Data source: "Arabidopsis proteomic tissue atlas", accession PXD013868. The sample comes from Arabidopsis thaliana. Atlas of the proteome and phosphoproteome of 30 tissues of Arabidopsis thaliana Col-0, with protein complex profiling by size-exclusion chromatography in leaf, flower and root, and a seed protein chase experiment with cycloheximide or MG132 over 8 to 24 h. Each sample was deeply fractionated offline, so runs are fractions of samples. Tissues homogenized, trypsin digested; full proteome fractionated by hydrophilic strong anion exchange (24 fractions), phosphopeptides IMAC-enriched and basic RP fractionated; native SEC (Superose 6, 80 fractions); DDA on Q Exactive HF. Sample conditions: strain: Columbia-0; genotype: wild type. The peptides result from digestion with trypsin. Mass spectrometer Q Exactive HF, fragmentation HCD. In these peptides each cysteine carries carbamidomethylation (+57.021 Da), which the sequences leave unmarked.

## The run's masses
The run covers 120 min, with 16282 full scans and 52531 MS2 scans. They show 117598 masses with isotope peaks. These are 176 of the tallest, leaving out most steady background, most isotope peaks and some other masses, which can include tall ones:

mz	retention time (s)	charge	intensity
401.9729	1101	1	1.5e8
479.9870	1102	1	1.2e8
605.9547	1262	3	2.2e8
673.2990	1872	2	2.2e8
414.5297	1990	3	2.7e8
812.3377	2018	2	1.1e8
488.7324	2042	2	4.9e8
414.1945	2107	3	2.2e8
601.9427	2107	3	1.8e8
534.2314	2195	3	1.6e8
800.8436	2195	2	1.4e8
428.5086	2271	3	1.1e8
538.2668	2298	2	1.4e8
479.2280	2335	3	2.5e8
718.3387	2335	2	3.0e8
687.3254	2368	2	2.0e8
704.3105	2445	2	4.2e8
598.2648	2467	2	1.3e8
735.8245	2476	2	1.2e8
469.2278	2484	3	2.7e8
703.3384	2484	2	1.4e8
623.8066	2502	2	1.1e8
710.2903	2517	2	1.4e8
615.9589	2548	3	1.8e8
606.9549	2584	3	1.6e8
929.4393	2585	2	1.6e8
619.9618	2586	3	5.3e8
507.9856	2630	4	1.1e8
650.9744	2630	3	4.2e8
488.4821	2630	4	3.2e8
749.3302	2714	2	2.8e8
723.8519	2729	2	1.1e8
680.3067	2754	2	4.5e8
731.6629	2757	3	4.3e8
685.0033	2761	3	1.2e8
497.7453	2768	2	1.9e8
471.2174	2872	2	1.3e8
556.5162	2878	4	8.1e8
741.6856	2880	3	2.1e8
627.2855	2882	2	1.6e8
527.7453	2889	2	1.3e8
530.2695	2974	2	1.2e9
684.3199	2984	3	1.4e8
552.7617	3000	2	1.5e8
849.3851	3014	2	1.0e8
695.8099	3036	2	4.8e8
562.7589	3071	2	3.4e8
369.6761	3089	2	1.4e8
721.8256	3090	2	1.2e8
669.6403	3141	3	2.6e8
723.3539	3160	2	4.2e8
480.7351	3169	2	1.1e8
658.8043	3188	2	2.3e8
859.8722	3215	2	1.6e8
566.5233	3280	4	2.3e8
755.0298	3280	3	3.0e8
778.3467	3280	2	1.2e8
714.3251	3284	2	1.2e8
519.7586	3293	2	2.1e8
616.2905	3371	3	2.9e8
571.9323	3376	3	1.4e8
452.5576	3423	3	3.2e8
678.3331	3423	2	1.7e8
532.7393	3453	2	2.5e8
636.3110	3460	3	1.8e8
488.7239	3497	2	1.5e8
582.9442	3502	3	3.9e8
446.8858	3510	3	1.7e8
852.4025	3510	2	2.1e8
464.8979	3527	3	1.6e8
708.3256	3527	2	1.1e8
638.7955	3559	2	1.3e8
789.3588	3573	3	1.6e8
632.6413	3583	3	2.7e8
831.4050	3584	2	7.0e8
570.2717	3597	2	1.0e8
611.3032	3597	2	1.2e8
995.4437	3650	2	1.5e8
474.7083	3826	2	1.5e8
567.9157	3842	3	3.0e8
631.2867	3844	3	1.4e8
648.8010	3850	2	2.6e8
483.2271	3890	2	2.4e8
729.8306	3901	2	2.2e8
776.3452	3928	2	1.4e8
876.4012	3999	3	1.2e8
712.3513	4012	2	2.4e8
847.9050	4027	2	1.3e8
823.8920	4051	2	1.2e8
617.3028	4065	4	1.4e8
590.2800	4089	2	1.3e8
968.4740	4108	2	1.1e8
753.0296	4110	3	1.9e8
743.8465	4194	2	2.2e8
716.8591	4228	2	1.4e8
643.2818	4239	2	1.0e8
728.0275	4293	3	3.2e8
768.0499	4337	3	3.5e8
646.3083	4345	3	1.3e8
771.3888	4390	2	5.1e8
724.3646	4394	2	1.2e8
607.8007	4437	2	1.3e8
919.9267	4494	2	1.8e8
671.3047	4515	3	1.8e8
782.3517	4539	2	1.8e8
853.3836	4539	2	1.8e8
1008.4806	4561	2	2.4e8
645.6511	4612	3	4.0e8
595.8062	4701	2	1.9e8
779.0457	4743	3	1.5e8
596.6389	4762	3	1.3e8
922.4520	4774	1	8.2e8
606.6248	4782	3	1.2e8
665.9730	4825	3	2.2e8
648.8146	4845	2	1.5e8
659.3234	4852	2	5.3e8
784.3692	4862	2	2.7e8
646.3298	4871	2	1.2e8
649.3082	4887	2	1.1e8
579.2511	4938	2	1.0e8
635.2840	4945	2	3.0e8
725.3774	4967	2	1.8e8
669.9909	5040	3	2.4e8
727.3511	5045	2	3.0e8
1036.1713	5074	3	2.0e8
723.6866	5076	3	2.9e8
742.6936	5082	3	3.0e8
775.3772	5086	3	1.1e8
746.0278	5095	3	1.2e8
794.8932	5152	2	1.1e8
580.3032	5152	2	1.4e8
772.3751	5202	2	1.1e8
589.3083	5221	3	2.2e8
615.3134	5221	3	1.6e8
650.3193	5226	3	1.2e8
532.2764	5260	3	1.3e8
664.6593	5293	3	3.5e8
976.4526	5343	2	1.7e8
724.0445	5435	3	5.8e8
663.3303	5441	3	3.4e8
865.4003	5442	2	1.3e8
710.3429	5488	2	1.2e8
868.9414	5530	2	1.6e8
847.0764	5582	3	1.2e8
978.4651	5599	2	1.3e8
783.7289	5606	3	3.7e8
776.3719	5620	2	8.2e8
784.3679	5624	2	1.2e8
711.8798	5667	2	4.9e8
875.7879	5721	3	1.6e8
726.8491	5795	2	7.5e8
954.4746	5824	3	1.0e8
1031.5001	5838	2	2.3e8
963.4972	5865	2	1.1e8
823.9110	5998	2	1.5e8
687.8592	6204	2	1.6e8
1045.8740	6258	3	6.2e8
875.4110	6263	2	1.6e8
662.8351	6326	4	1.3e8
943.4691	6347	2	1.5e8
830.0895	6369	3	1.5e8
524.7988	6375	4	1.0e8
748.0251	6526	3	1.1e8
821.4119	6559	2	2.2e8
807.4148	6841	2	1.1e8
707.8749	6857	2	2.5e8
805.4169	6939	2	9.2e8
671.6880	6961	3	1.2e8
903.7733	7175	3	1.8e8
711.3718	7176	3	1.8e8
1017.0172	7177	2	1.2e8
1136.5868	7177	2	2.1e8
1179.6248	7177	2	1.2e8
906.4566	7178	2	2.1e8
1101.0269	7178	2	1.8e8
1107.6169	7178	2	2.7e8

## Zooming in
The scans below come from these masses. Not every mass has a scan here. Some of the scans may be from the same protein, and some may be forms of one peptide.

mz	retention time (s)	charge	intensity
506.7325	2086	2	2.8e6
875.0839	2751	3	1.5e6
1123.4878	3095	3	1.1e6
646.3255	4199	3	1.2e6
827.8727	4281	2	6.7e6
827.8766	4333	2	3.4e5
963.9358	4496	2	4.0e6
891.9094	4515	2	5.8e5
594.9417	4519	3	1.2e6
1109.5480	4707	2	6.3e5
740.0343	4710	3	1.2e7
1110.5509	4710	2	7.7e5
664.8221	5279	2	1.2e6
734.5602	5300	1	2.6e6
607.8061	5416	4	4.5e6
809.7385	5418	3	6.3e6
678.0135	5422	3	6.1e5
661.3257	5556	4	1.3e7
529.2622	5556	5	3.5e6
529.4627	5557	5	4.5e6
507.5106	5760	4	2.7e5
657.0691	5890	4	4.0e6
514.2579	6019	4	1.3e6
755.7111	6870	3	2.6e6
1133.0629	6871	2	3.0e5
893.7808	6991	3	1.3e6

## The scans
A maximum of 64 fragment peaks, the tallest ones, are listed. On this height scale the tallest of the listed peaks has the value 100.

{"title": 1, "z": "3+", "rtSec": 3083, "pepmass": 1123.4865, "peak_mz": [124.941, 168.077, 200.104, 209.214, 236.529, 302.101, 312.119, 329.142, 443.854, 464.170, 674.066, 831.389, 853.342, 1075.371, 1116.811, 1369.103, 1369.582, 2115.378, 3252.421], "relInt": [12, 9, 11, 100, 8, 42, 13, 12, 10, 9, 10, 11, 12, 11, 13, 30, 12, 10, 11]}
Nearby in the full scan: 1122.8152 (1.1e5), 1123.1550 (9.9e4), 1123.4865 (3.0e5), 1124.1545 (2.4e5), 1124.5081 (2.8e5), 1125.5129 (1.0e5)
Leading candidate: QAESTNPSDETDSLDDPSPSKVNVTDNCESK at M+2 (prob. 55%)
Source protein: Probable ubiquitin-conjugating enzyme E2 23 (UBC23, Q9ZVX1), if the peptide is right
Peak labels: {"200.104": "b2", "312.119": "b3-NH3", "329.142": "b3", "831.389": "y15²⁺", "853.342": "y7", "1116.811": "parent-H2O³⁺"}

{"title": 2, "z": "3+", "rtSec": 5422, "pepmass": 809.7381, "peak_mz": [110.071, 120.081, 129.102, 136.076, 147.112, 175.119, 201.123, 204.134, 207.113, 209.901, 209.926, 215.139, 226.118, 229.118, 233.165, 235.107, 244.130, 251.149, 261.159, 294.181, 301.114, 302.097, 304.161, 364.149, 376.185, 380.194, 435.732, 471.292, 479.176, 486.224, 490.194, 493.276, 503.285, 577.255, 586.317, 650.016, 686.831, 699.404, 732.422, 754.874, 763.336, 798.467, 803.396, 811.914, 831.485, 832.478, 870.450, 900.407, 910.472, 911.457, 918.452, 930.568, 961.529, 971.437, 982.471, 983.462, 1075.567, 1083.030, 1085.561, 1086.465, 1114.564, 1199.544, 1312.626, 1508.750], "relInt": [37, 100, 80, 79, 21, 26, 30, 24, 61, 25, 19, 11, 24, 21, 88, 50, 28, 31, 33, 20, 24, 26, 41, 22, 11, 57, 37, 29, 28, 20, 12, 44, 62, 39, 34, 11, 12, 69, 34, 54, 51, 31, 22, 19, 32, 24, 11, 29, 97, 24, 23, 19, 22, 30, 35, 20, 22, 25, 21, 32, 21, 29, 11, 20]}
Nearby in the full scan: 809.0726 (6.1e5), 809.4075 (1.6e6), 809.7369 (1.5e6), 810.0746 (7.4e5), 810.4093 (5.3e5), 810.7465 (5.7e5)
Leading candidate: SFEDKPTLPVILDAHWGSEER at M+1 (prob. 99%)
Source protein: Probable inactive histone-lysine N-methyltransferase SUVR1 (SUVR1, Q946J2)
Peak labels: {"110.071": "imm. H", "120.081": "imm. F", "175.119": "y1", "207.113": "a2", "235.107": "b2", "304.161": "y2", "364.149": "b3", "479.176": "b4", "486.224": "y8²⁺", "577.255": "y5", "754.874": "y13²⁺", "763.336": "y6", "803.396": "parent-H2O³⁺", "900.407": "y7", "910.472": "y16²⁺", "918.452": "b8", "971.437": "y8", "1086.465": "y9", "1114.564": "b10", "1199.544": "y10", "1312.626": "y11", "1508.750": "y13"}

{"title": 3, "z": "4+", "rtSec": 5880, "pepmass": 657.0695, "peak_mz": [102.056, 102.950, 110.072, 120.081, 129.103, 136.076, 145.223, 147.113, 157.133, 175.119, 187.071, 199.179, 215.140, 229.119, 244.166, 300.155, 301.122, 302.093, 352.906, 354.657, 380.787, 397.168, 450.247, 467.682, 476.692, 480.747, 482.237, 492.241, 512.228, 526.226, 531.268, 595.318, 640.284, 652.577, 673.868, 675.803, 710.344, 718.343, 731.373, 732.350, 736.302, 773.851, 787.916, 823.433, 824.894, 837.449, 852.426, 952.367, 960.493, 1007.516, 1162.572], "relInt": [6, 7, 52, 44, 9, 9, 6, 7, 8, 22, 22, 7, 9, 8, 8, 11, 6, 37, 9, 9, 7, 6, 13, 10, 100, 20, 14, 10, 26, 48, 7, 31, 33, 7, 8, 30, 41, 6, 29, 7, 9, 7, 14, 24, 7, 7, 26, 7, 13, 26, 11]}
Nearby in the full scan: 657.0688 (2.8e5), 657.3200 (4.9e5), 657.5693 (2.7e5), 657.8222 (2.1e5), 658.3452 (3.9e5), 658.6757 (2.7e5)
Leading candidate: (pyro)-QESDRHTDVLDAITTHLDIGSYR (prob. 99%)
Source protein: Phosphoenolpyruvate carboxylase 1 (PPC1, Q9MAH0)
Peak labels: {"102.056": "imm. E", "110.072": "imm. H", "136.076": "imm. Y", "175.119": "y1", "187.071": "internal DA", "215.140": "internal IT", "229.119": "internal LD", "300.155": "internal LDA", "467.682": "b8-H2O²⁺", "476.692": "b8²⁺", "480.747": "y8²⁺", "482.237": "y4", "526.226": "b9²⁺", "531.268": "y9²⁺", "595.318": "y5", "640.284": "b11²⁺", "652.577": "parent-H2O⁴⁺", "673.868": "y12²⁺", "675.803": "b12²⁺", "710.344": "y6", "731.373": "y13²⁺", "732.350": "b13²⁺", "736.302": "b6", "773.851": "b14-H2O²⁺", "787.916": "y14²⁺", "823.433": "y7", "837.449": "y15²⁺", "952.367": "b8", "960.493": "y8", "1162.572": "y10"}

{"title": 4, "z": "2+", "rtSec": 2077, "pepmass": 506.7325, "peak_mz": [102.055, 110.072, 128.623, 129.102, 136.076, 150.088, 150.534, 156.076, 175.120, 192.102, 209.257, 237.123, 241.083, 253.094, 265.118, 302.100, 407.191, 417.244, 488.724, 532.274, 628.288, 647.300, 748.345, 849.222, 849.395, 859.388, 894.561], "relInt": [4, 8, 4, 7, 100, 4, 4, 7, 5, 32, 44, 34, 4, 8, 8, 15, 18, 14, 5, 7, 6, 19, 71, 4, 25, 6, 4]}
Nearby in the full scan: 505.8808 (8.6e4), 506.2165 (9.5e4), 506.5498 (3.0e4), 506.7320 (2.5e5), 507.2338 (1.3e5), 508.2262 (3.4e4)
Leading candidate: YTTDDIER (prob. 99%)
Source protein: Exocyst subunit Exo70 family protein (EXO70E1, Q9LIA2)
Peak labels: {"102.055": "imm. E", "136.076": "imm. Y", "175.120": "y1", "237.123": "a2", "265.118": "b2", "417.244": "y3", "532.274": "y4", "647.300": "y5", "748.345": "y6", "849.395": "y7"}

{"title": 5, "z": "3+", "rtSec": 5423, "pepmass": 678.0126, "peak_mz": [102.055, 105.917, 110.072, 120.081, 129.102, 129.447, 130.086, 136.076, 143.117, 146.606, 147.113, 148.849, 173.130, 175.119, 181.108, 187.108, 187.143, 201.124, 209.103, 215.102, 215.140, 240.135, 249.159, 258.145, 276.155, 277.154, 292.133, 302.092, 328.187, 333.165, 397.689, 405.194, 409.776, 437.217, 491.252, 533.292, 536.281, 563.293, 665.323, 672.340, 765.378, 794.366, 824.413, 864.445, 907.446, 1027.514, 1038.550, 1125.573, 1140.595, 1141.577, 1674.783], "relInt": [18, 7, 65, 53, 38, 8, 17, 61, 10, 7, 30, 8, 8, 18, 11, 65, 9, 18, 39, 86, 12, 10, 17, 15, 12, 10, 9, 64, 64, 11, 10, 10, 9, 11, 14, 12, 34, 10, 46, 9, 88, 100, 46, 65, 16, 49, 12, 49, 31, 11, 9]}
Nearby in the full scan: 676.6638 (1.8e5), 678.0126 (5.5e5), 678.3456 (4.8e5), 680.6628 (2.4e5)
Leading candidate: HADLVEEISTLYQKEEK (prob. 99%)
Source protein: AUGMIN subunit 3 (AUG3, Q0WQE7)
Peak labels: {"102.055": "imm. E", "110.072": "imm. H", "129.102": "y1-H2O", "130.086": "y1-NH3", "136.076": "imm. Y", "147.113": "y1", "173.130": "internal IS-CO", "181.108": "a2", "187.143": "internal TL-CO", "201.124": "internal IS", "209.103": "b2", "215.140": "internal TL", "249.159": "internal LY-CO", "258.145": "y2-H2O", "276.155": "y2", "277.154": "internal LY", "328.187": "internal DLV", "333.165": "b6²⁺", "397.689": "b7²⁺", "405.194": "y3", "437.217": "b4", "533.292": "y4", "536.281": "b5", "563.293": "y9²⁺", "665.323": "b6", "672.340": "parent-NH3³⁺", "794.366": "b7", "824.413": "y6", "907.446": "b8", "1038.550": "y8", "1125.573": "y9"}

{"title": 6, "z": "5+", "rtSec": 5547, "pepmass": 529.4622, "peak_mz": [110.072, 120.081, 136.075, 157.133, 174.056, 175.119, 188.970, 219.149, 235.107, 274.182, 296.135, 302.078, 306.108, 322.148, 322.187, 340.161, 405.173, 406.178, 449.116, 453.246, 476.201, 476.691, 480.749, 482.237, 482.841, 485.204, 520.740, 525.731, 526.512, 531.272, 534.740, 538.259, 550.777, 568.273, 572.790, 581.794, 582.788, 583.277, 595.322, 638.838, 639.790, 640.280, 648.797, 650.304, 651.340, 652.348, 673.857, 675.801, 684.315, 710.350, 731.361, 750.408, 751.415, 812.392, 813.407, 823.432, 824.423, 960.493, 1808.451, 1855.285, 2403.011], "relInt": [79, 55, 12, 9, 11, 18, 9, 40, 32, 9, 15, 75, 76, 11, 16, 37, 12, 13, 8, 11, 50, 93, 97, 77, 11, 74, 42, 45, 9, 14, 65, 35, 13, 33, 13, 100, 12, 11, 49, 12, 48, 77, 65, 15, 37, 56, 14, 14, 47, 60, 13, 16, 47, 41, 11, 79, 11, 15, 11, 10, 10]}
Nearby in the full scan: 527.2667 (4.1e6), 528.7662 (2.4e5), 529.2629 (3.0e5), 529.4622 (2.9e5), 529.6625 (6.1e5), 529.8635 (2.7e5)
Leading candidate: QESDRHTDVLDAITTHLDIGSYR at M+1 (prob. 99%)
Source protein: Phosphoenolpyruvate carboxylase 1 (PPC1, Q9MAH0)
Peak labels: {"110.072": "imm. H", "136.075": "imm. Y", "175.119": "y1", "340.161": "internal TTH", "453.246": "internal ITTH", "476.201": "b8-H2O²⁺", "476.691": "b8-NH3²⁺", "480.749": "y8²⁺", "482.237": "y4", "485.204": "b8²⁺", "525.731": "b9-H2O²⁺", "531.272": "y9²⁺", "534.740": "b9²⁺", "572.790": "y10-H2O²⁺", "581.794": "y10²⁺", "595.322": "y5", "639.790": "b11-H2O²⁺", "640.280": "b11-NH3²⁺", "648.797": "b11²⁺", "673.857": "y12²⁺", "675.801": "b12-NH3²⁺", "684.315": "b12²⁺", "710.350": "y6", "823.432": "y7", "960.493": "y8"}

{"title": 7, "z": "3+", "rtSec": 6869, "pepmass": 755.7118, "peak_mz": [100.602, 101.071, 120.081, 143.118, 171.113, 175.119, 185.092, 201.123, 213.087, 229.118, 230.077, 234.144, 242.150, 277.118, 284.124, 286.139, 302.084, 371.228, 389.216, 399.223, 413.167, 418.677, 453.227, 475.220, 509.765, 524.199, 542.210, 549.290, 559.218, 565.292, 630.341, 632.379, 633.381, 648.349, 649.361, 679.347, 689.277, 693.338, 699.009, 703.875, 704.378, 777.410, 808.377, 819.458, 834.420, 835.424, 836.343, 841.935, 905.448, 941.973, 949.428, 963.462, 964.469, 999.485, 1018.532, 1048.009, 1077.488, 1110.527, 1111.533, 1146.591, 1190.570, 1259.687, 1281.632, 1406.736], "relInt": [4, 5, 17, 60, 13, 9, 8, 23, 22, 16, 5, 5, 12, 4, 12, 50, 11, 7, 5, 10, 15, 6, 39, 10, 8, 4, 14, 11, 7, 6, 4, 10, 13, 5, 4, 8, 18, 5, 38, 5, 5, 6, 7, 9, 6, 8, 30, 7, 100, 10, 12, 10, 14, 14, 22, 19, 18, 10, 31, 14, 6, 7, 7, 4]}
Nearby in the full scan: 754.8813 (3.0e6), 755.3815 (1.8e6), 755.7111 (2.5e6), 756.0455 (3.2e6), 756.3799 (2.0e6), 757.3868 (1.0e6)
Leading candidate: GIPDAEEFFLQLPENFKDR (prob. 99%)
Source protein: Pentatricopeptide repeat-containing protein At1g02150 (At1g02150, Q8LPS6)
Peak labels: {"101.071": "imm. Q", "120.081": "imm. F", "143.118": "a2", "171.113": "b2", "175.119": "y1", "185.092": "internal PD-CO", "213.087": "internal PD", "242.150": "internal LQ", "277.118": "internal EF", "284.124": "internal PDA", "389.216": "internal FLQ", "413.167": "internal PDAE", "453.227": "y7²⁺", "509.765": "y8²⁺", "542.210": "internal PDAEE", "565.292": "y9-NH3²⁺", "630.341": "y10²⁺", "679.347": "y5", "689.277": "internal PDAEEF", "699.009": "y17³⁺", "703.875": "y11²⁺", "704.378": "y11²⁺+i", "777.410": "y12²⁺", "841.935": "y13²⁺", "905.448": "y7", "941.973": "y15²⁺", "999.485": "y16²⁺", "1018.532": "y8", "1048.009": "y17²⁺", "1146.591": "y9", "1259.687": "y10", "1406.736": "y11"}
Likely also present: DLGLFEDAVSDLSK (2+), giving b2 229.118, y2 234.144, b3 286.139, b4 399.223, y5 549.290, y8 834.420, y9 963.462, y10 1110.527

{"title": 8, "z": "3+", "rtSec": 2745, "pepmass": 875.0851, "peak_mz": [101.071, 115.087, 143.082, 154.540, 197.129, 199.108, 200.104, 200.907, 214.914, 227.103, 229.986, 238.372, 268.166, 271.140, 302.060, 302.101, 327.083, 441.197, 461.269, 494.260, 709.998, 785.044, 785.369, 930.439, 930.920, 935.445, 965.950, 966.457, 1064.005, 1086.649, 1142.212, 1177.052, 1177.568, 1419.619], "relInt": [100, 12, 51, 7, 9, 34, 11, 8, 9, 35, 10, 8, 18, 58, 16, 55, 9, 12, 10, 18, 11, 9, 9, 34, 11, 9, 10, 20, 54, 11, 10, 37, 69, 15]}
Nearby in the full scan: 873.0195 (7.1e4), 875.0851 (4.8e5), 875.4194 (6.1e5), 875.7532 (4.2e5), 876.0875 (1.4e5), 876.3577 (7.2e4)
Leading candidate: AAQPEPVAPVEN(deam)AGEKEGEEETAAAK (prob. 50%)
Source protein: Eukaryotic translation initiation factor 5B (AT9943_LOCUS5686, A0A7G2E3E1), if the peptide is right
Peak labels: {"101.071": "imm. Q", "115.087": "a2", "143.082": "b2", "268.166": "internal PVA", "271.140": "b3", "441.197": "internal PVEN(deam)", "461.269": "y5", "494.260": "internal PEPVA", "785.044": "y23³⁺", "930.439": "y18²⁺", "965.950": "y19²⁺", "966.457": "y19²⁺+i", "1064.005": "y21²⁺", "1177.052": "y23²⁺"}

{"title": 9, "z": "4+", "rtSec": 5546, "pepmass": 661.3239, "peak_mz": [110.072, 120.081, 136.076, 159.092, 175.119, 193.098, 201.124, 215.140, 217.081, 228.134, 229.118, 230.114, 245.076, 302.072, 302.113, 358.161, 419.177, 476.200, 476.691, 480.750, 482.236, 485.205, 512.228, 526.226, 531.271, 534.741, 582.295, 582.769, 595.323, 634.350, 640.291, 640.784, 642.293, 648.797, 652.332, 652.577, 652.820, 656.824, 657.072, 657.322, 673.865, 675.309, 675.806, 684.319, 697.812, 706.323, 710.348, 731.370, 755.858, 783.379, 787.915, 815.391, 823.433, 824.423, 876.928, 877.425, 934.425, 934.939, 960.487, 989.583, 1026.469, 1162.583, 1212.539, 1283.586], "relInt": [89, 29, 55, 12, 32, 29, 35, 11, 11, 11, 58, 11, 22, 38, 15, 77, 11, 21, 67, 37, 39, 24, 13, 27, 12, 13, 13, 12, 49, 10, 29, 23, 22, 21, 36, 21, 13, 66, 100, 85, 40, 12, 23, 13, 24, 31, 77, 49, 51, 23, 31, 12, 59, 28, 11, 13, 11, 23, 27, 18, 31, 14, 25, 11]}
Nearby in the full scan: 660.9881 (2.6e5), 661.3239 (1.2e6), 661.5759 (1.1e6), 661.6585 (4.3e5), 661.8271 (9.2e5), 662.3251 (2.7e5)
Compared with scan 3, the neutral mass is about 17.02 Da heavier. The peaks in common include scan 3's y7, y8, y8²⁺, y9²⁺, y10, y12²⁺, y13²⁺ and y14²⁺. Moved by the same mass, divided by the ion's charge: that scan's b8²⁺ to 485.205, b9²⁺ to 534.741, b11²⁺ to 648.797, b12²⁺ to 684.319.
Leading candidate: QESDRHTDVLDAITTHLDIGSYR (prob. 99%)
Source protein: Phosphoenolpyruvate carboxylase 1 (PPC1, Q9MAH0)
Peak labels: {"110.072": "imm. H", "136.076": "imm. Y", "175.119": "y1", "201.124": "internal LD-CO", "215.140": "internal IT", "217.081": "internal ES", "229.118": "internal LD", "230.114": "a2", "419.177": "b7-NH3²⁺", "476.200": "b8-H2O²⁺", "476.691": "b8-NH3²⁺", "480.750": "y8²⁺", "482.236": "y4", "485.205": "b8²⁺", "526.226": "b9-NH3²⁺", "531.271": "y9²⁺", "534.741": "b9²⁺", "582.769": "b10-NH3²⁺", "595.323": "y5", "648.797": "b11²⁺", "656.824": "parent-H2O⁴⁺", "657.072": "parent-NH3⁴⁺", "657.322": "parent-NH3⁴⁺+i", "673.865": "y12²⁺", "675.309": "b12-H2O²⁺", "675.806": "b12-NH3²⁺", "684.319": "b12²⁺", "710.348": "y6", "731.370": "y13²⁺", "787.915": "y14²⁺", "823.433": "y7", "960.487": "y8", "1162.583": "y10"}

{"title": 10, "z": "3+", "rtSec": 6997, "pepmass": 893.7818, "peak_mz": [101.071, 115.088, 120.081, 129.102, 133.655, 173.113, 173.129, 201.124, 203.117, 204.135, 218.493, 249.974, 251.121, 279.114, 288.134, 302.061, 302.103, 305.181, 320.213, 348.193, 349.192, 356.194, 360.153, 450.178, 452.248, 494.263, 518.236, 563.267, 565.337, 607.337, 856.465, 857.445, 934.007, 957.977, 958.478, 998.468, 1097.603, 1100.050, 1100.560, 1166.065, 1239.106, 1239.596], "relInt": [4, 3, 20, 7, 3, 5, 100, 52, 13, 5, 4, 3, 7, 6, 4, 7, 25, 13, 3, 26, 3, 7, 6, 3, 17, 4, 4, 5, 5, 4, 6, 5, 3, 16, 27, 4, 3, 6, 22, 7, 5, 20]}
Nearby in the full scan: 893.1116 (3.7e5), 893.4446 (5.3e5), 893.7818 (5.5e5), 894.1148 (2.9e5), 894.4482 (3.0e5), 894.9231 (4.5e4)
Leading candidate: TVFMGNLPFDVKDEEVYQLFTGK at M+2 (prob. 80%); or TVFMGN(deam)LPFDVKDEEVYQLFTGK at M+1 (prob. 5%)
A deamidated peptide is hard to tell from a heavier isotope of the unmodified one.
Source protein: At5g46840 (MZA15.26, Q9LUK6)
Peak labels, assuming the first: {"101.071": "imm. Q", "120.081": "imm. F", "129.102": "y1-H2O", "173.129": "a2", "201.124": "b2", "204.135": "y2", "251.121": "internal FM-CO", "279.114": "internal FM", "305.181": "y3", "348.193": "b3", "360.153": "internal PFD", "450.178": "internal FMGN", "452.248": "y4", "518.236": "b5-H2O", "565.337": "y5", "856.465": "y7", "957.977": "y16²⁺", "958.478": "y16²⁺+i", "1100.050": "y19²⁺", "1100.560": "y19²⁺+i", "1239.106": "y21²⁺"}

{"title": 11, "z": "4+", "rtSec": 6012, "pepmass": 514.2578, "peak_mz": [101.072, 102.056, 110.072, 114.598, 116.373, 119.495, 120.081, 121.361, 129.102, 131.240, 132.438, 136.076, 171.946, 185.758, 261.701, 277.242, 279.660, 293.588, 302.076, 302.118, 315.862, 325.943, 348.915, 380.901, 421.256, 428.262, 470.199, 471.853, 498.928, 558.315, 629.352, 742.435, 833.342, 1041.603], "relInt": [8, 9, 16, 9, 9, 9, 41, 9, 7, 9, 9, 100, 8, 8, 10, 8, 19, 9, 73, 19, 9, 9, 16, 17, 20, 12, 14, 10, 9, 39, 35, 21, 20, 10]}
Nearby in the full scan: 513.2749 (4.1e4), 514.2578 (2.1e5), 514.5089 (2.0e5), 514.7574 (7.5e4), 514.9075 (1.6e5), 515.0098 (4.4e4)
Leading candidate: QSDRFSEYGEILAHVFR (prob. 90%)
Source protein: Enhanced ethylene response protein 5 (EER5, Q8GWE6)
Peak labels: {"101.072": "a1", "102.056": "imm. E", "110.072": "imm. H", "120.081": "imm. F", "136.076": "imm. Y", "279.660": "y4²⁺", "421.256": "y3", "428.262": "y7²⁺", "470.199": "b4-NH3", "558.315": "y4", "629.352": "y5", "742.435": "y6", "833.342": "b7-NH3"}

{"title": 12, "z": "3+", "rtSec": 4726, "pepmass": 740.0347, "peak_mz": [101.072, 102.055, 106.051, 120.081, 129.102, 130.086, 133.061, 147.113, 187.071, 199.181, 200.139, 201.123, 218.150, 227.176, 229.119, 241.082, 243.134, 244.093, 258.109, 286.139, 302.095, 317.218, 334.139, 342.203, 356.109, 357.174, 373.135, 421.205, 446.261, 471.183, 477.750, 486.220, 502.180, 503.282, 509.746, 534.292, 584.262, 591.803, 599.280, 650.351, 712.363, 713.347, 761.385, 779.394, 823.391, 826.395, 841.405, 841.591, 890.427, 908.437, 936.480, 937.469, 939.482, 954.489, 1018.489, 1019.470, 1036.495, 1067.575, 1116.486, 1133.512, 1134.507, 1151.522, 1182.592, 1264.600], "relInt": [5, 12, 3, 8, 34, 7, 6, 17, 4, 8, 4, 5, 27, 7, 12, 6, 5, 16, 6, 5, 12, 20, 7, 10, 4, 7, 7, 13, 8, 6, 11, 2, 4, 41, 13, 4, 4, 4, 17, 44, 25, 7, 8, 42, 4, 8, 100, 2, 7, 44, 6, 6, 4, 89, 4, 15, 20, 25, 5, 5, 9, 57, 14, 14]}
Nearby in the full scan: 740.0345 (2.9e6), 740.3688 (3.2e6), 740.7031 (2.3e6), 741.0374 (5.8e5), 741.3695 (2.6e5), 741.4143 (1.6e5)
Leading candidate: KPNSGDIELLDQEEFGEVAK (prob. 99%)
Source protein: DNA-directed RNA polymerase III subunit RPC4 (At4g25180, A0A178UX81)
Peak labels: {"101.072": "imm. Q", "102.055": "imm. E", "120.081": "imm. F", "129.102": "y1-H2O", "130.086": "y1-NH3", "147.113": "y1", "187.071": "internal GE", "199.181": "internal LL-CO", "200.139": "y2-H2O", "201.123": "y2-NH3", "218.150": "y2", "227.176": "internal LL", "229.119": "internal DI", "243.134": "internal IE", "244.093": "internal DQ", "258.109": "internal QE", "286.139": "internal GDI", "317.218": "y3", "334.139": "internal EFG", "342.203": "internal LLD", "357.174": "internal LDQ", "373.135": "internal DQE", "421.205": "b8²⁺", "446.261": "y4", "471.183": "internal PNSGD", "477.750": "b9²⁺", "486.220": "internal LDQE", "502.180": "internal DQEE", "503.282": "y5", "509.746": "y9-H2O²⁺", "534.292": "b10²⁺", "591.803": "b11²⁺", "599.280": "b6", "650.351": "y6", "712.363": "b7", "761.385": "y7-H2O", "779.394": "y7", "823.391": "b8-H2O", "841.405": "b8", "890.427": "y8-H2O", "908.437": "y8", "936.480": "b9-H2O", "937.469": "b9-NH3", "954.489": "b9", "1018.489": "y9-H2O", "1019.470": "y9-NH3", "1036.495": "y9", "1067.575": "b10", "1133.512": "y10-H2O", "1151.522": "y10", "1182.592": "b11", "1264.600": "y11"}

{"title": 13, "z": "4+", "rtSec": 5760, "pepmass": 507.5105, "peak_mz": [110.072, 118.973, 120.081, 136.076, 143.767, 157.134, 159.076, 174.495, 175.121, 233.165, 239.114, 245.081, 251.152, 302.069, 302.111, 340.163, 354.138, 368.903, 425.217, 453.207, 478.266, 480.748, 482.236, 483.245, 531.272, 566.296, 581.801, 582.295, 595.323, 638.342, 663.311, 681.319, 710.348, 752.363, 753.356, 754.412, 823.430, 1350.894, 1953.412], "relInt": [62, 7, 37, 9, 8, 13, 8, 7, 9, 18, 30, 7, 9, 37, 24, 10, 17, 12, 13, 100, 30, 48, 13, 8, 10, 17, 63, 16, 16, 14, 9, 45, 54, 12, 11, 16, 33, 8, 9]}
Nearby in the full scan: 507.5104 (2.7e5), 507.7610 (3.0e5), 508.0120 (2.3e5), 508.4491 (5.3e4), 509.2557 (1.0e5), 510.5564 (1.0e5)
Compared with scan 9, this peptide measures about 615.25 Da lighter. The peaks in common include scan 9's y1, y4, y5, y6, y7, y8²⁺ and y9²⁺.
Leading candidate: HTDVLDAITTHLDIGSYR (prob. 99%)
Source protein: Phosphoenolpyruvate carboxylase 1 (PPC1, Q9MAH0)
Peak labels: {"110.072": "imm. H", "136.076": "imm. Y", "175.121": "y1", "239.114": "b2", "251.152": "internal HL", "340.163": "internal TTH", "354.138": "b3", "425.217": "y3", "453.207": "b4", "480.748": "y8²⁺", "482.236": "y4", "531.272": "y9²⁺", "566.296": "b5", "581.801": "y10²⁺", "595.323": "y5", "638.342": "y11²⁺", "663.311": "b6-H2O", "681.319": "b6", "710.348": "y6", "752.363": "b7", "823.430": "y7"}

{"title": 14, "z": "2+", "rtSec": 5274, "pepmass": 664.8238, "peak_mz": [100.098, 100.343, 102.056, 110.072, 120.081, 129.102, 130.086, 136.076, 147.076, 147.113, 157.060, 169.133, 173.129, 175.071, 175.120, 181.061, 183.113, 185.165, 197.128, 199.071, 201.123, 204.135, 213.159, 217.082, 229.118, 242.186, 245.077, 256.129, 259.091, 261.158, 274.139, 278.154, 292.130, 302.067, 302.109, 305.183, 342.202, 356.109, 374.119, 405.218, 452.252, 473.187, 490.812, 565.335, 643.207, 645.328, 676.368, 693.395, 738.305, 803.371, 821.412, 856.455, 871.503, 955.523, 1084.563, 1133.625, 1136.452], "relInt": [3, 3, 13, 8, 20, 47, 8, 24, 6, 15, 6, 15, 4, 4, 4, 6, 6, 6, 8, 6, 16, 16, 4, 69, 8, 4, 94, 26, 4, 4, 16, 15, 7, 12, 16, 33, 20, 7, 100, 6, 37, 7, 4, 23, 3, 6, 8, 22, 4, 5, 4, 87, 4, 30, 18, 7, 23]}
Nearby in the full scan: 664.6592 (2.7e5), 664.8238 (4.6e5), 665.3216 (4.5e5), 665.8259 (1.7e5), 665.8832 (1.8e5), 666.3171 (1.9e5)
Leading candidate: DEEVYQLFTGK (prob. 99%)
Source protein: At5g46840 (MZA15.26, Q9LUK6)
Peak labels: {"102.056": "imm. E", "120.081": "imm. F", "129.102": "y1-H2O", "130.086": "y1-NH3", "136.076": "imm. Y", "147.113": "y1", "201.123": "internal EV-CO", "204.135": "y2", "217.082": "a2", "229.118": "internal EV", "245.077": "b2", "259.091": "internal EE", "261.158": "internal LF", "292.130": "internal YQ", "305.183": "y3", "356.109": "b3-H2O", "374.119": "b3", "452.252": "y4", "473.187": "b4", "565.335": "y5", "676.368": "y6-NH3", "693.395": "y6", "856.455": "y7", "955.523": "y8", "1084.563": "y9"}

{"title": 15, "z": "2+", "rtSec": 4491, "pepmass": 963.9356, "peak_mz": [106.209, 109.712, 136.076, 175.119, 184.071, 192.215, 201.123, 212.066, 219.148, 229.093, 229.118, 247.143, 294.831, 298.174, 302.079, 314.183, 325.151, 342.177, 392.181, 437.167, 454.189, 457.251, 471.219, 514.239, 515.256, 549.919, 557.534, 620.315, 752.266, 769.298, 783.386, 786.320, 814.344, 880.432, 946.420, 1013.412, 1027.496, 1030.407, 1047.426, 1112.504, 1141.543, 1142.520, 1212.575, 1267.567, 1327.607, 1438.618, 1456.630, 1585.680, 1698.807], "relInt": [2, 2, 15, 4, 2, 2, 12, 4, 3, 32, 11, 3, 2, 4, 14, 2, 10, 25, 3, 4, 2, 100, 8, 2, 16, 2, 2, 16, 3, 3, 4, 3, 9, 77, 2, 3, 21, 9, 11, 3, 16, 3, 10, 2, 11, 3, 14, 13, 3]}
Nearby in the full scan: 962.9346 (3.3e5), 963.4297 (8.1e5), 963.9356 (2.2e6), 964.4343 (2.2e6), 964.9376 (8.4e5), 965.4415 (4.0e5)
Leading candidate: NNLEEDANFPYYPGQR (prob. 99%)
Source protein: Probable ubiquitin-conjugating enzyme E2 23 (UBC23, Q9ZVX1)
Peak labels: {"136.076": "imm. Y", "175.119": "y1", "212.066": "b2-NH3", "229.093": "b2", "314.183": "a3", "325.151": "b3-NH3", "342.177": "b3", "454.189": "b4-NH3", "457.251": "y4", "471.219": "b4", "620.315": "y5", "769.298": "b7-NH3", "786.320": "b7", "880.432": "y7", "1027.496": "y8", "1030.407": "b9-NH3", "1141.543": "y9", "1212.575": "y10", "1327.607": "y11", "1585.680": "y13"}

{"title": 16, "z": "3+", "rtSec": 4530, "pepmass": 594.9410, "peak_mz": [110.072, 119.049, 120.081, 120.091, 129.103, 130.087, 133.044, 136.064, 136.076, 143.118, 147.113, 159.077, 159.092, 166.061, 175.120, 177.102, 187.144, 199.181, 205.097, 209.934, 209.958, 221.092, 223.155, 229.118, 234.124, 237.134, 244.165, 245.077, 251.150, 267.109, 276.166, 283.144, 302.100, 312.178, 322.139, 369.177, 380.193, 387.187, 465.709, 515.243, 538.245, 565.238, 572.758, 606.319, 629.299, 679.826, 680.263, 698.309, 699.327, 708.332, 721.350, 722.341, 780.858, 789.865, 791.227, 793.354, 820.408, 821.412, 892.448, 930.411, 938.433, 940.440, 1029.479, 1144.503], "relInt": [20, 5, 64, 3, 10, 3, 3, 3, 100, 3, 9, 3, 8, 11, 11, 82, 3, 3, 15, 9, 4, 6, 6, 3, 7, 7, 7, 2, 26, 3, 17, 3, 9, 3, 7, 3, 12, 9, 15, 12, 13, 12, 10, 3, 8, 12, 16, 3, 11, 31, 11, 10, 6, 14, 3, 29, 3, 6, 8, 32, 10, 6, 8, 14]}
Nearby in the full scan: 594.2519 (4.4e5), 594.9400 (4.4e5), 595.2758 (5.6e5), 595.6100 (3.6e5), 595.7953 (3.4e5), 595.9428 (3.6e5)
Leading candidate: GFYGTIDVHLDCETR (prob. 99%)
Source protein: Long chain base biosynthesis protein 1 (LCB1, Q94IB8)
Peak labels: {"110.072": "imm. H", "120.081": "imm. F", "133.044": "imm. C(cam)", "136.076": "imm. Y", "159.077": "internal GT", "175.120": "y1", "177.102": "a2", "205.097": "b2", "221.092": "internal YG", "223.155": "internal HL-CO", "229.118": "internal ID", "237.134": "internal VH", "251.150": "internal HL", "276.166": "y2", "322.139": "internal YGT", "387.187": "internal GTID", "465.709": "y7²⁺", "515.243": "y8²⁺", "565.238": "y4", "572.758": "y9²⁺", "629.299": "y10²⁺", "679.826": "y11²⁺", "680.263": "y5", "699.327": "y12-H2O²⁺", "708.332": "y12²⁺", "780.858": "y13-H2O²⁺", "789.865": "y13²⁺", "793.354": "y6", "930.411": "y7", "1029.479": "y8", "1144.503": "y9"}

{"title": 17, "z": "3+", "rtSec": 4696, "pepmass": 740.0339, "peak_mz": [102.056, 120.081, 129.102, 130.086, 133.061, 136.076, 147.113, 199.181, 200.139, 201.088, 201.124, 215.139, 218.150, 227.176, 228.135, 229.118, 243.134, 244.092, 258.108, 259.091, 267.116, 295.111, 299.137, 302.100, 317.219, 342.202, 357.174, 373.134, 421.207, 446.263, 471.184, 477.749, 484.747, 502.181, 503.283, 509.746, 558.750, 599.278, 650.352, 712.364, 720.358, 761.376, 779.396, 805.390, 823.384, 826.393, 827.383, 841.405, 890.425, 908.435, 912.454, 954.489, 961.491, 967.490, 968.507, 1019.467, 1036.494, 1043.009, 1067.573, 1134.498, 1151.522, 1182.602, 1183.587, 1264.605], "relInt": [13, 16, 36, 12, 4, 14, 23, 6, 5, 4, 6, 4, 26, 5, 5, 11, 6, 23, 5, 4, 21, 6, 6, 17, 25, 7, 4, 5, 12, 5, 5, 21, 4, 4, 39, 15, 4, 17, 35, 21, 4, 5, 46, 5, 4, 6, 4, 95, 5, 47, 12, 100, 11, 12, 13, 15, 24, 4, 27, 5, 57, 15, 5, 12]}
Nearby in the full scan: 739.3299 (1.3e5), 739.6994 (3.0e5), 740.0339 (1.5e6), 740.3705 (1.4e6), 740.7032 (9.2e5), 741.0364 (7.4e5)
The same precursor as scan 12. Recurring here: that scan's y4, y5, y6, y7, y8, y9, y10 and y11.
Leading candidate: KPNSGDIELLDQEEFGEVAK (prob. 99%)
Source protein: DNA-directed RNA polymerase III subunit RPC4 (At4g25180, A0A178UX81)
Peak labels: {"102.056": "imm. E", "120.081": "imm. F", "129.102": "y1-H2O", "130.086": "y1-NH3", "147.113": "y1", "199.181": "internal LL-CO", "200.139": "y2-H2O", "201.124": "y2-NH3", "215.139": "internal IE-CO", "218.150": "y2", "227.176": "internal LL", "229.118": "internal DI", "243.134": "internal IE", "244.092": "internal DQ", "258.108": "internal QE", "259.091": "internal EE", "299.137": "internal PNS", "317.219": "y3", "342.202": "internal LLD", "357.174": "internal LDQ", "373.134": "internal DQE", "421.207": "b8²⁺", "446.263": "y4", "471.184": "internal PNSGD", "477.749": "b9²⁺", "502.181": "internal DQEE", "503.283": "y5", "509.746": "y9-H2O²⁺", "599.278": "b6", "650.352": "y6", "712.364": "b7", "720.358": "b13²⁺", "761.376": "y7-H2O", "779.396": "y7", "841.405": "b8", "890.425": "y8-H2O", "908.435": "y8", "954.489": "b9", "1019.467": "y9-NH3", "1036.494": "y9", "1067.573": "b10", "1134.498": "y10-NH3", "1151.522": "y10", "1182.602": "b11", "1264.605": "y11"}

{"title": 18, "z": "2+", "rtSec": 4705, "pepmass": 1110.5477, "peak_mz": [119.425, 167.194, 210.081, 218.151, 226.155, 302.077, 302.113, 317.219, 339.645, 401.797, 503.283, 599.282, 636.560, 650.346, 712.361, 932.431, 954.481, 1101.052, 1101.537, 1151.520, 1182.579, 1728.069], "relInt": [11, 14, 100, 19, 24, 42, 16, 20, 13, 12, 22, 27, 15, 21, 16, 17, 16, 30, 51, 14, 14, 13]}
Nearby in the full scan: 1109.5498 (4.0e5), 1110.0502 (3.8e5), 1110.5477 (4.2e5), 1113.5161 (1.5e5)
Leading candidate: KPNSGDIELLDQEEFGEVAK at M+2 (prob. 99%)
Source protein: DNA-directed RNA polymerase III subunit RPC4 (At4g25180, A0A178UX81)
Peak labels: {"218.151": "y2", "226.155": "b2", "317.219": "y3", "503.283": "y5", "599.282": "b6", "650.346": "y6", "712.361": "b7", "954.481": "b9", "1101.052": "parent-NH3²⁺", "1151.520": "y10", "1182.579": "b11"}

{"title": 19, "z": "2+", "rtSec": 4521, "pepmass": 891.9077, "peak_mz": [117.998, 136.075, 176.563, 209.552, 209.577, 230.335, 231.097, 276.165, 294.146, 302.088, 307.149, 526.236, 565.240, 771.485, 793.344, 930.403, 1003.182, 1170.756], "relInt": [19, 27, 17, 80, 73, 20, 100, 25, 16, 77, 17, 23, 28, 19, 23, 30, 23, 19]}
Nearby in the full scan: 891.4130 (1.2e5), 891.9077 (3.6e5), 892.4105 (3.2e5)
The same neutral mass as scan 16, at another charge and at about the same time. The peaks in common include that scan's y2, y4, y6 and y7.
Leading candidate: GFYGTIDVHLDCETR (prob. 90%)
Source protein: Long chain base biosynthesis protein 1 (LCB1, Q94IB8)
Peak labels: {"136.075": "imm. Y", "276.165": "y2", "526.236": "b5", "565.240": "y4", "793.344": "y6", "930.403": "y7"}

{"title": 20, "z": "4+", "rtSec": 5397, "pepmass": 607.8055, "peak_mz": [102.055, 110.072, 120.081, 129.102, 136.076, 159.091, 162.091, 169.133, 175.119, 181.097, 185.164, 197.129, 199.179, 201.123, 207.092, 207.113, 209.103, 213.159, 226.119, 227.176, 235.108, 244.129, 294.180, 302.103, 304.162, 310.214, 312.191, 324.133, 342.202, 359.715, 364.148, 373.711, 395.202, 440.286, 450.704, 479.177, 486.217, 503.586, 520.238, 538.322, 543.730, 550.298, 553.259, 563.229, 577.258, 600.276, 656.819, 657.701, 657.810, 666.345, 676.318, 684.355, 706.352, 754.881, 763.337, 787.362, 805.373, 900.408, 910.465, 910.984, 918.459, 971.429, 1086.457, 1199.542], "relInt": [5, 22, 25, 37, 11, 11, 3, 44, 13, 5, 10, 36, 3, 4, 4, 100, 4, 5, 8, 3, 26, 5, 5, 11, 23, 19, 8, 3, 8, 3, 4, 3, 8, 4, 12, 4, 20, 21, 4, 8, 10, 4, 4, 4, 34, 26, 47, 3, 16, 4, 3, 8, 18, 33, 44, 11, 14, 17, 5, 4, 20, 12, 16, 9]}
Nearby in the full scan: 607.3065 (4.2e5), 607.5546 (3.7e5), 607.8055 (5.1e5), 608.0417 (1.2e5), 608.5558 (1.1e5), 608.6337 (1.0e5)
Leading candidate: SFEDKPTLPVILDAHWGSEER at M+2 (prob. 99%)
Source protein: Probable inactive histone-lysine N-methyltransferase SUVR1 (SUVR1, Q946J2)
Peak labels: {"102.055": "imm. E", "110.072": "imm. H", "120.081": "imm. F", "159.091": "imm. W", "169.133": "internal PV-CO", "175.119": "y1", "185.164": "internal VI-CO", "197.129": "internal PV", "199.179": "internal IL-CO", "207.113": "a2", "209.103": "internal AH", "213.159": "internal VI", "227.176": "internal IL", "235.108": "b2", "244.129": "internal DK", "294.180": "internal PTL-H2O", "304.162": "y2", "310.214": "internal LPV", "312.191": "internal PTL", "342.202": "internal ILD", "364.148": "b3", "440.286": "internal KPTL", "450.704": "y7²⁺", "479.177": "b4", "486.217": "y8²⁺", "503.586": "y13³⁺", "520.238": "y4", "538.322": "internal PVILD", "543.730": "y9²⁺", "577.258": "y5", "600.276": "y10²⁺", "656.819": "y11²⁺", "706.352": "y12²⁺", "754.881": "y13²⁺", "763.337": "y6", "787.362": "b7-H2O", "805.373": "b7", "910.465": "y16²⁺", "918.459": "b8", "971.429": "y8", "1086.457": "y9", "1199.542": "y10"}

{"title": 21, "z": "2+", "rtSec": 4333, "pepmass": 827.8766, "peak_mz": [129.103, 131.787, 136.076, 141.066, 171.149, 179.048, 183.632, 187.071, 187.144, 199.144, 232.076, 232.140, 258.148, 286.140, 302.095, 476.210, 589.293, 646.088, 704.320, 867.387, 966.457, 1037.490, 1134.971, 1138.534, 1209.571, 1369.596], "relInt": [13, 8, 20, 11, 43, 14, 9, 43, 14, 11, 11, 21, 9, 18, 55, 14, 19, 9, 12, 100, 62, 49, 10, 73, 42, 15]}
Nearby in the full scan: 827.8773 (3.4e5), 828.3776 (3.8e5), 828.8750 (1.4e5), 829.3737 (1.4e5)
Leading candidate: GEVCATAVYDLEDGR (prob. 99%)
Source protein: DJ-1 protein homolog E (DJ1E, Q9ZV19)
Peak labels: {"136.076": "imm. Y", "187.071": "b2", "232.076": "internal CA", "232.140": "y2", "258.148": "a3", "286.140": "b3", "302.095": "internal EDG", "476.210": "y4", "589.293": "y5", "704.320": "y6", "867.387": "y7", "966.457": "y8", "1037.490": "y9", "1138.534": "y10", "1209.571": "y11", "1369.596": "y12"}

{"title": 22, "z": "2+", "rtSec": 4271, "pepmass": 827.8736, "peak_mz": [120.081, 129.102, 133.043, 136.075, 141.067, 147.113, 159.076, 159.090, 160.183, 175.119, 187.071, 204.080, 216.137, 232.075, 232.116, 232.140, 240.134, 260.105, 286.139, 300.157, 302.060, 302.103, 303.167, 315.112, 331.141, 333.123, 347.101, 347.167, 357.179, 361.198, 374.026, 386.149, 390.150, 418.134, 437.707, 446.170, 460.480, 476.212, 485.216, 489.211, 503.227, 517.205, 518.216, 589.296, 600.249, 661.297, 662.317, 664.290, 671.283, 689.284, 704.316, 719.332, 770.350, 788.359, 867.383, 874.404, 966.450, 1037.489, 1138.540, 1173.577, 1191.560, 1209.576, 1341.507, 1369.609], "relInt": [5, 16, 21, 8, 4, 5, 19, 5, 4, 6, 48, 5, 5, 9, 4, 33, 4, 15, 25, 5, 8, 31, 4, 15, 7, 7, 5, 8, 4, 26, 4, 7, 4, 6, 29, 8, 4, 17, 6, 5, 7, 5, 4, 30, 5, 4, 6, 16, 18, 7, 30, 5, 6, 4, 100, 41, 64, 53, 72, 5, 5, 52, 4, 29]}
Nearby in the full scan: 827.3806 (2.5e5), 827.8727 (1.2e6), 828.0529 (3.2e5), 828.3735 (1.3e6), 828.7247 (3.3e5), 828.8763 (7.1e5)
Same precursor as scan 21. The peaks in common include scan 21's y5, y6, y7, y8, y9, y10, y11 and y12.
Leading candidate: GEVCATAVYDLEDGR (prob. 99%)
Source protein: DJ-1 protein homolog E (DJ1E, Q9ZV19)
Peak labels: {"133.043": "imm. C(cam)", "136.075": "imm. Y", "159.076": "a2", "175.119": "y1", "187.071": "b2", "204.080": "internal CA-CO", "232.075": "internal CA", "232.140": "y2", "260.105": "internal VC", "286.139": "b3", "315.112": "internal CAT-H2O", "331.141": "internal VCA", "333.123": "internal CAT", "347.167": "y3", "446.170": "b4", "476.212": "y4", "489.211": "a5", "517.205": "b5", "589.296": "y5", "600.249": "b6-H2O", "661.297": "a7", "671.283": "b7-H2O", "689.284": "b7", "704.316": "y6", "770.350": "b8-H2O", "788.359": "b8", "867.383": "y7", "966.450": "y8", "1037.489": "y9", "1138.540": "y10", "1191.560": "y11-H2O", "1209.576": "y11", "1369.609": "y12"}

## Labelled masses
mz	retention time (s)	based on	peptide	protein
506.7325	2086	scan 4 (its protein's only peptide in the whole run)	YTTDDIER	EXO70E1 (rests on one peptide)
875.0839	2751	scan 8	AAQPEPVAPVEN(deam)AGEKEGEEETAAAK (uncertain)	Eukaryotic translation initiation factor 5B (A0A7G2E3E1), if the peptide is right
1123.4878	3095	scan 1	QAESTNPSDETDSLDDPSPSKVNVTDNCESK at M+2 (uncertain)	UBC23, if the peptide is right
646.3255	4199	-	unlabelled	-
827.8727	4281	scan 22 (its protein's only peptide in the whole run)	GEVCATAVYDLEDGR	DJ1E (rests on one peptide)
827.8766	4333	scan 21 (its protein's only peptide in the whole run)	GEVCATAVYDLEDGR	DJ1E (rests on one peptide)
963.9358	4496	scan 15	NNLEEDANFPYYPGQR	UBC23
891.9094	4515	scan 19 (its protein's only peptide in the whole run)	GFYGTIDVHLDCETR	LCB1 (rests on one peptide)
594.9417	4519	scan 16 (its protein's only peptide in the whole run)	GFYGTIDVHLDCETR	LCB1 (rests on one peptide)
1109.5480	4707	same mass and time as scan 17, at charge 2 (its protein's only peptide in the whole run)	KPNSGDIELLDQEEFGEVAK	DNA-directed RNA polymerase III subunit RPC4 (A0A178UX81) (rests on one peptide)
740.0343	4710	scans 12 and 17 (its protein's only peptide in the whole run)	KPNSGDIELLDQEEFGEVAK	DNA-directed RNA polymerase III subunit RPC4 (A0A178UX81) (rests on one peptide)
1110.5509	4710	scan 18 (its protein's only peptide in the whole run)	KPNSGDIELLDQEEFGEVAK at M+2	DNA-directed RNA polymerase III subunit RPC4 (A0A178UX81) (rests on one peptide)
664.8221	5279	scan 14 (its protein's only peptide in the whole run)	DEEVYQLFTGK	MZA15.26 (rests on one peptide)
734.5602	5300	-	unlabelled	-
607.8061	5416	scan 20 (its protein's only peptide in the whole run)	SFEDKPTLPVILDAHWGSEER at M+2	SUVR1 (rests on one peptide)
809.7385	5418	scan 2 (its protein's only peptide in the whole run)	SFEDKPTLPVILDAHWGSEER at M+1	SUVR1 (rests on one peptide)
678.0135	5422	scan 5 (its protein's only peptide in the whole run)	HADLVEEISTLYQKEEK	AUG3 (rests on one peptide)
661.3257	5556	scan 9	QESDRHTDVLDAITTHLDIGSYR	PPC1
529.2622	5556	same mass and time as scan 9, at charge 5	QESDRHTDVLDAITTHLDIGSYR	PPC1
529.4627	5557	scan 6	QESDRHTDVLDAITTHLDIGSYR at M+1	PPC1
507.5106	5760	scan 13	HTDVLDAITTHLDIGSYR	PPC1
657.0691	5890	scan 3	(pyro)-QESDRHTDVLDAITTHLDIGSYR	PPC1
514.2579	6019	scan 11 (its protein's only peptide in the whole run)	QSDRFSEYGEILAHVFR	EER5 (rests on one peptide)
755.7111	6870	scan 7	GIPDAEEFFLQLPENFKDR	At1g02150
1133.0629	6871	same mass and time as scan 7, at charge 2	GIPDAEEFFLQLPENFKDR	At1g02150
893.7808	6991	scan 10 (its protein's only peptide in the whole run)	TVFMGNLPFDVKDEEVYQLFTGK at M+2 (uncertain)	MZA15.26 (rests on one peptide)

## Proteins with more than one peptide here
- Scans 3, 6, 9 and 13: 2 peptides of Phosphoenolpyruvate carboxylase 1 (PPC1, Q9MAH0). These scans cover residues 453-475 of its 967 residues.
- Scans 10 and 14: 2 peptides of At5g46840 (MZA15.26, Q9LUK6). These scans cover residues 284-306 of its 501 residues.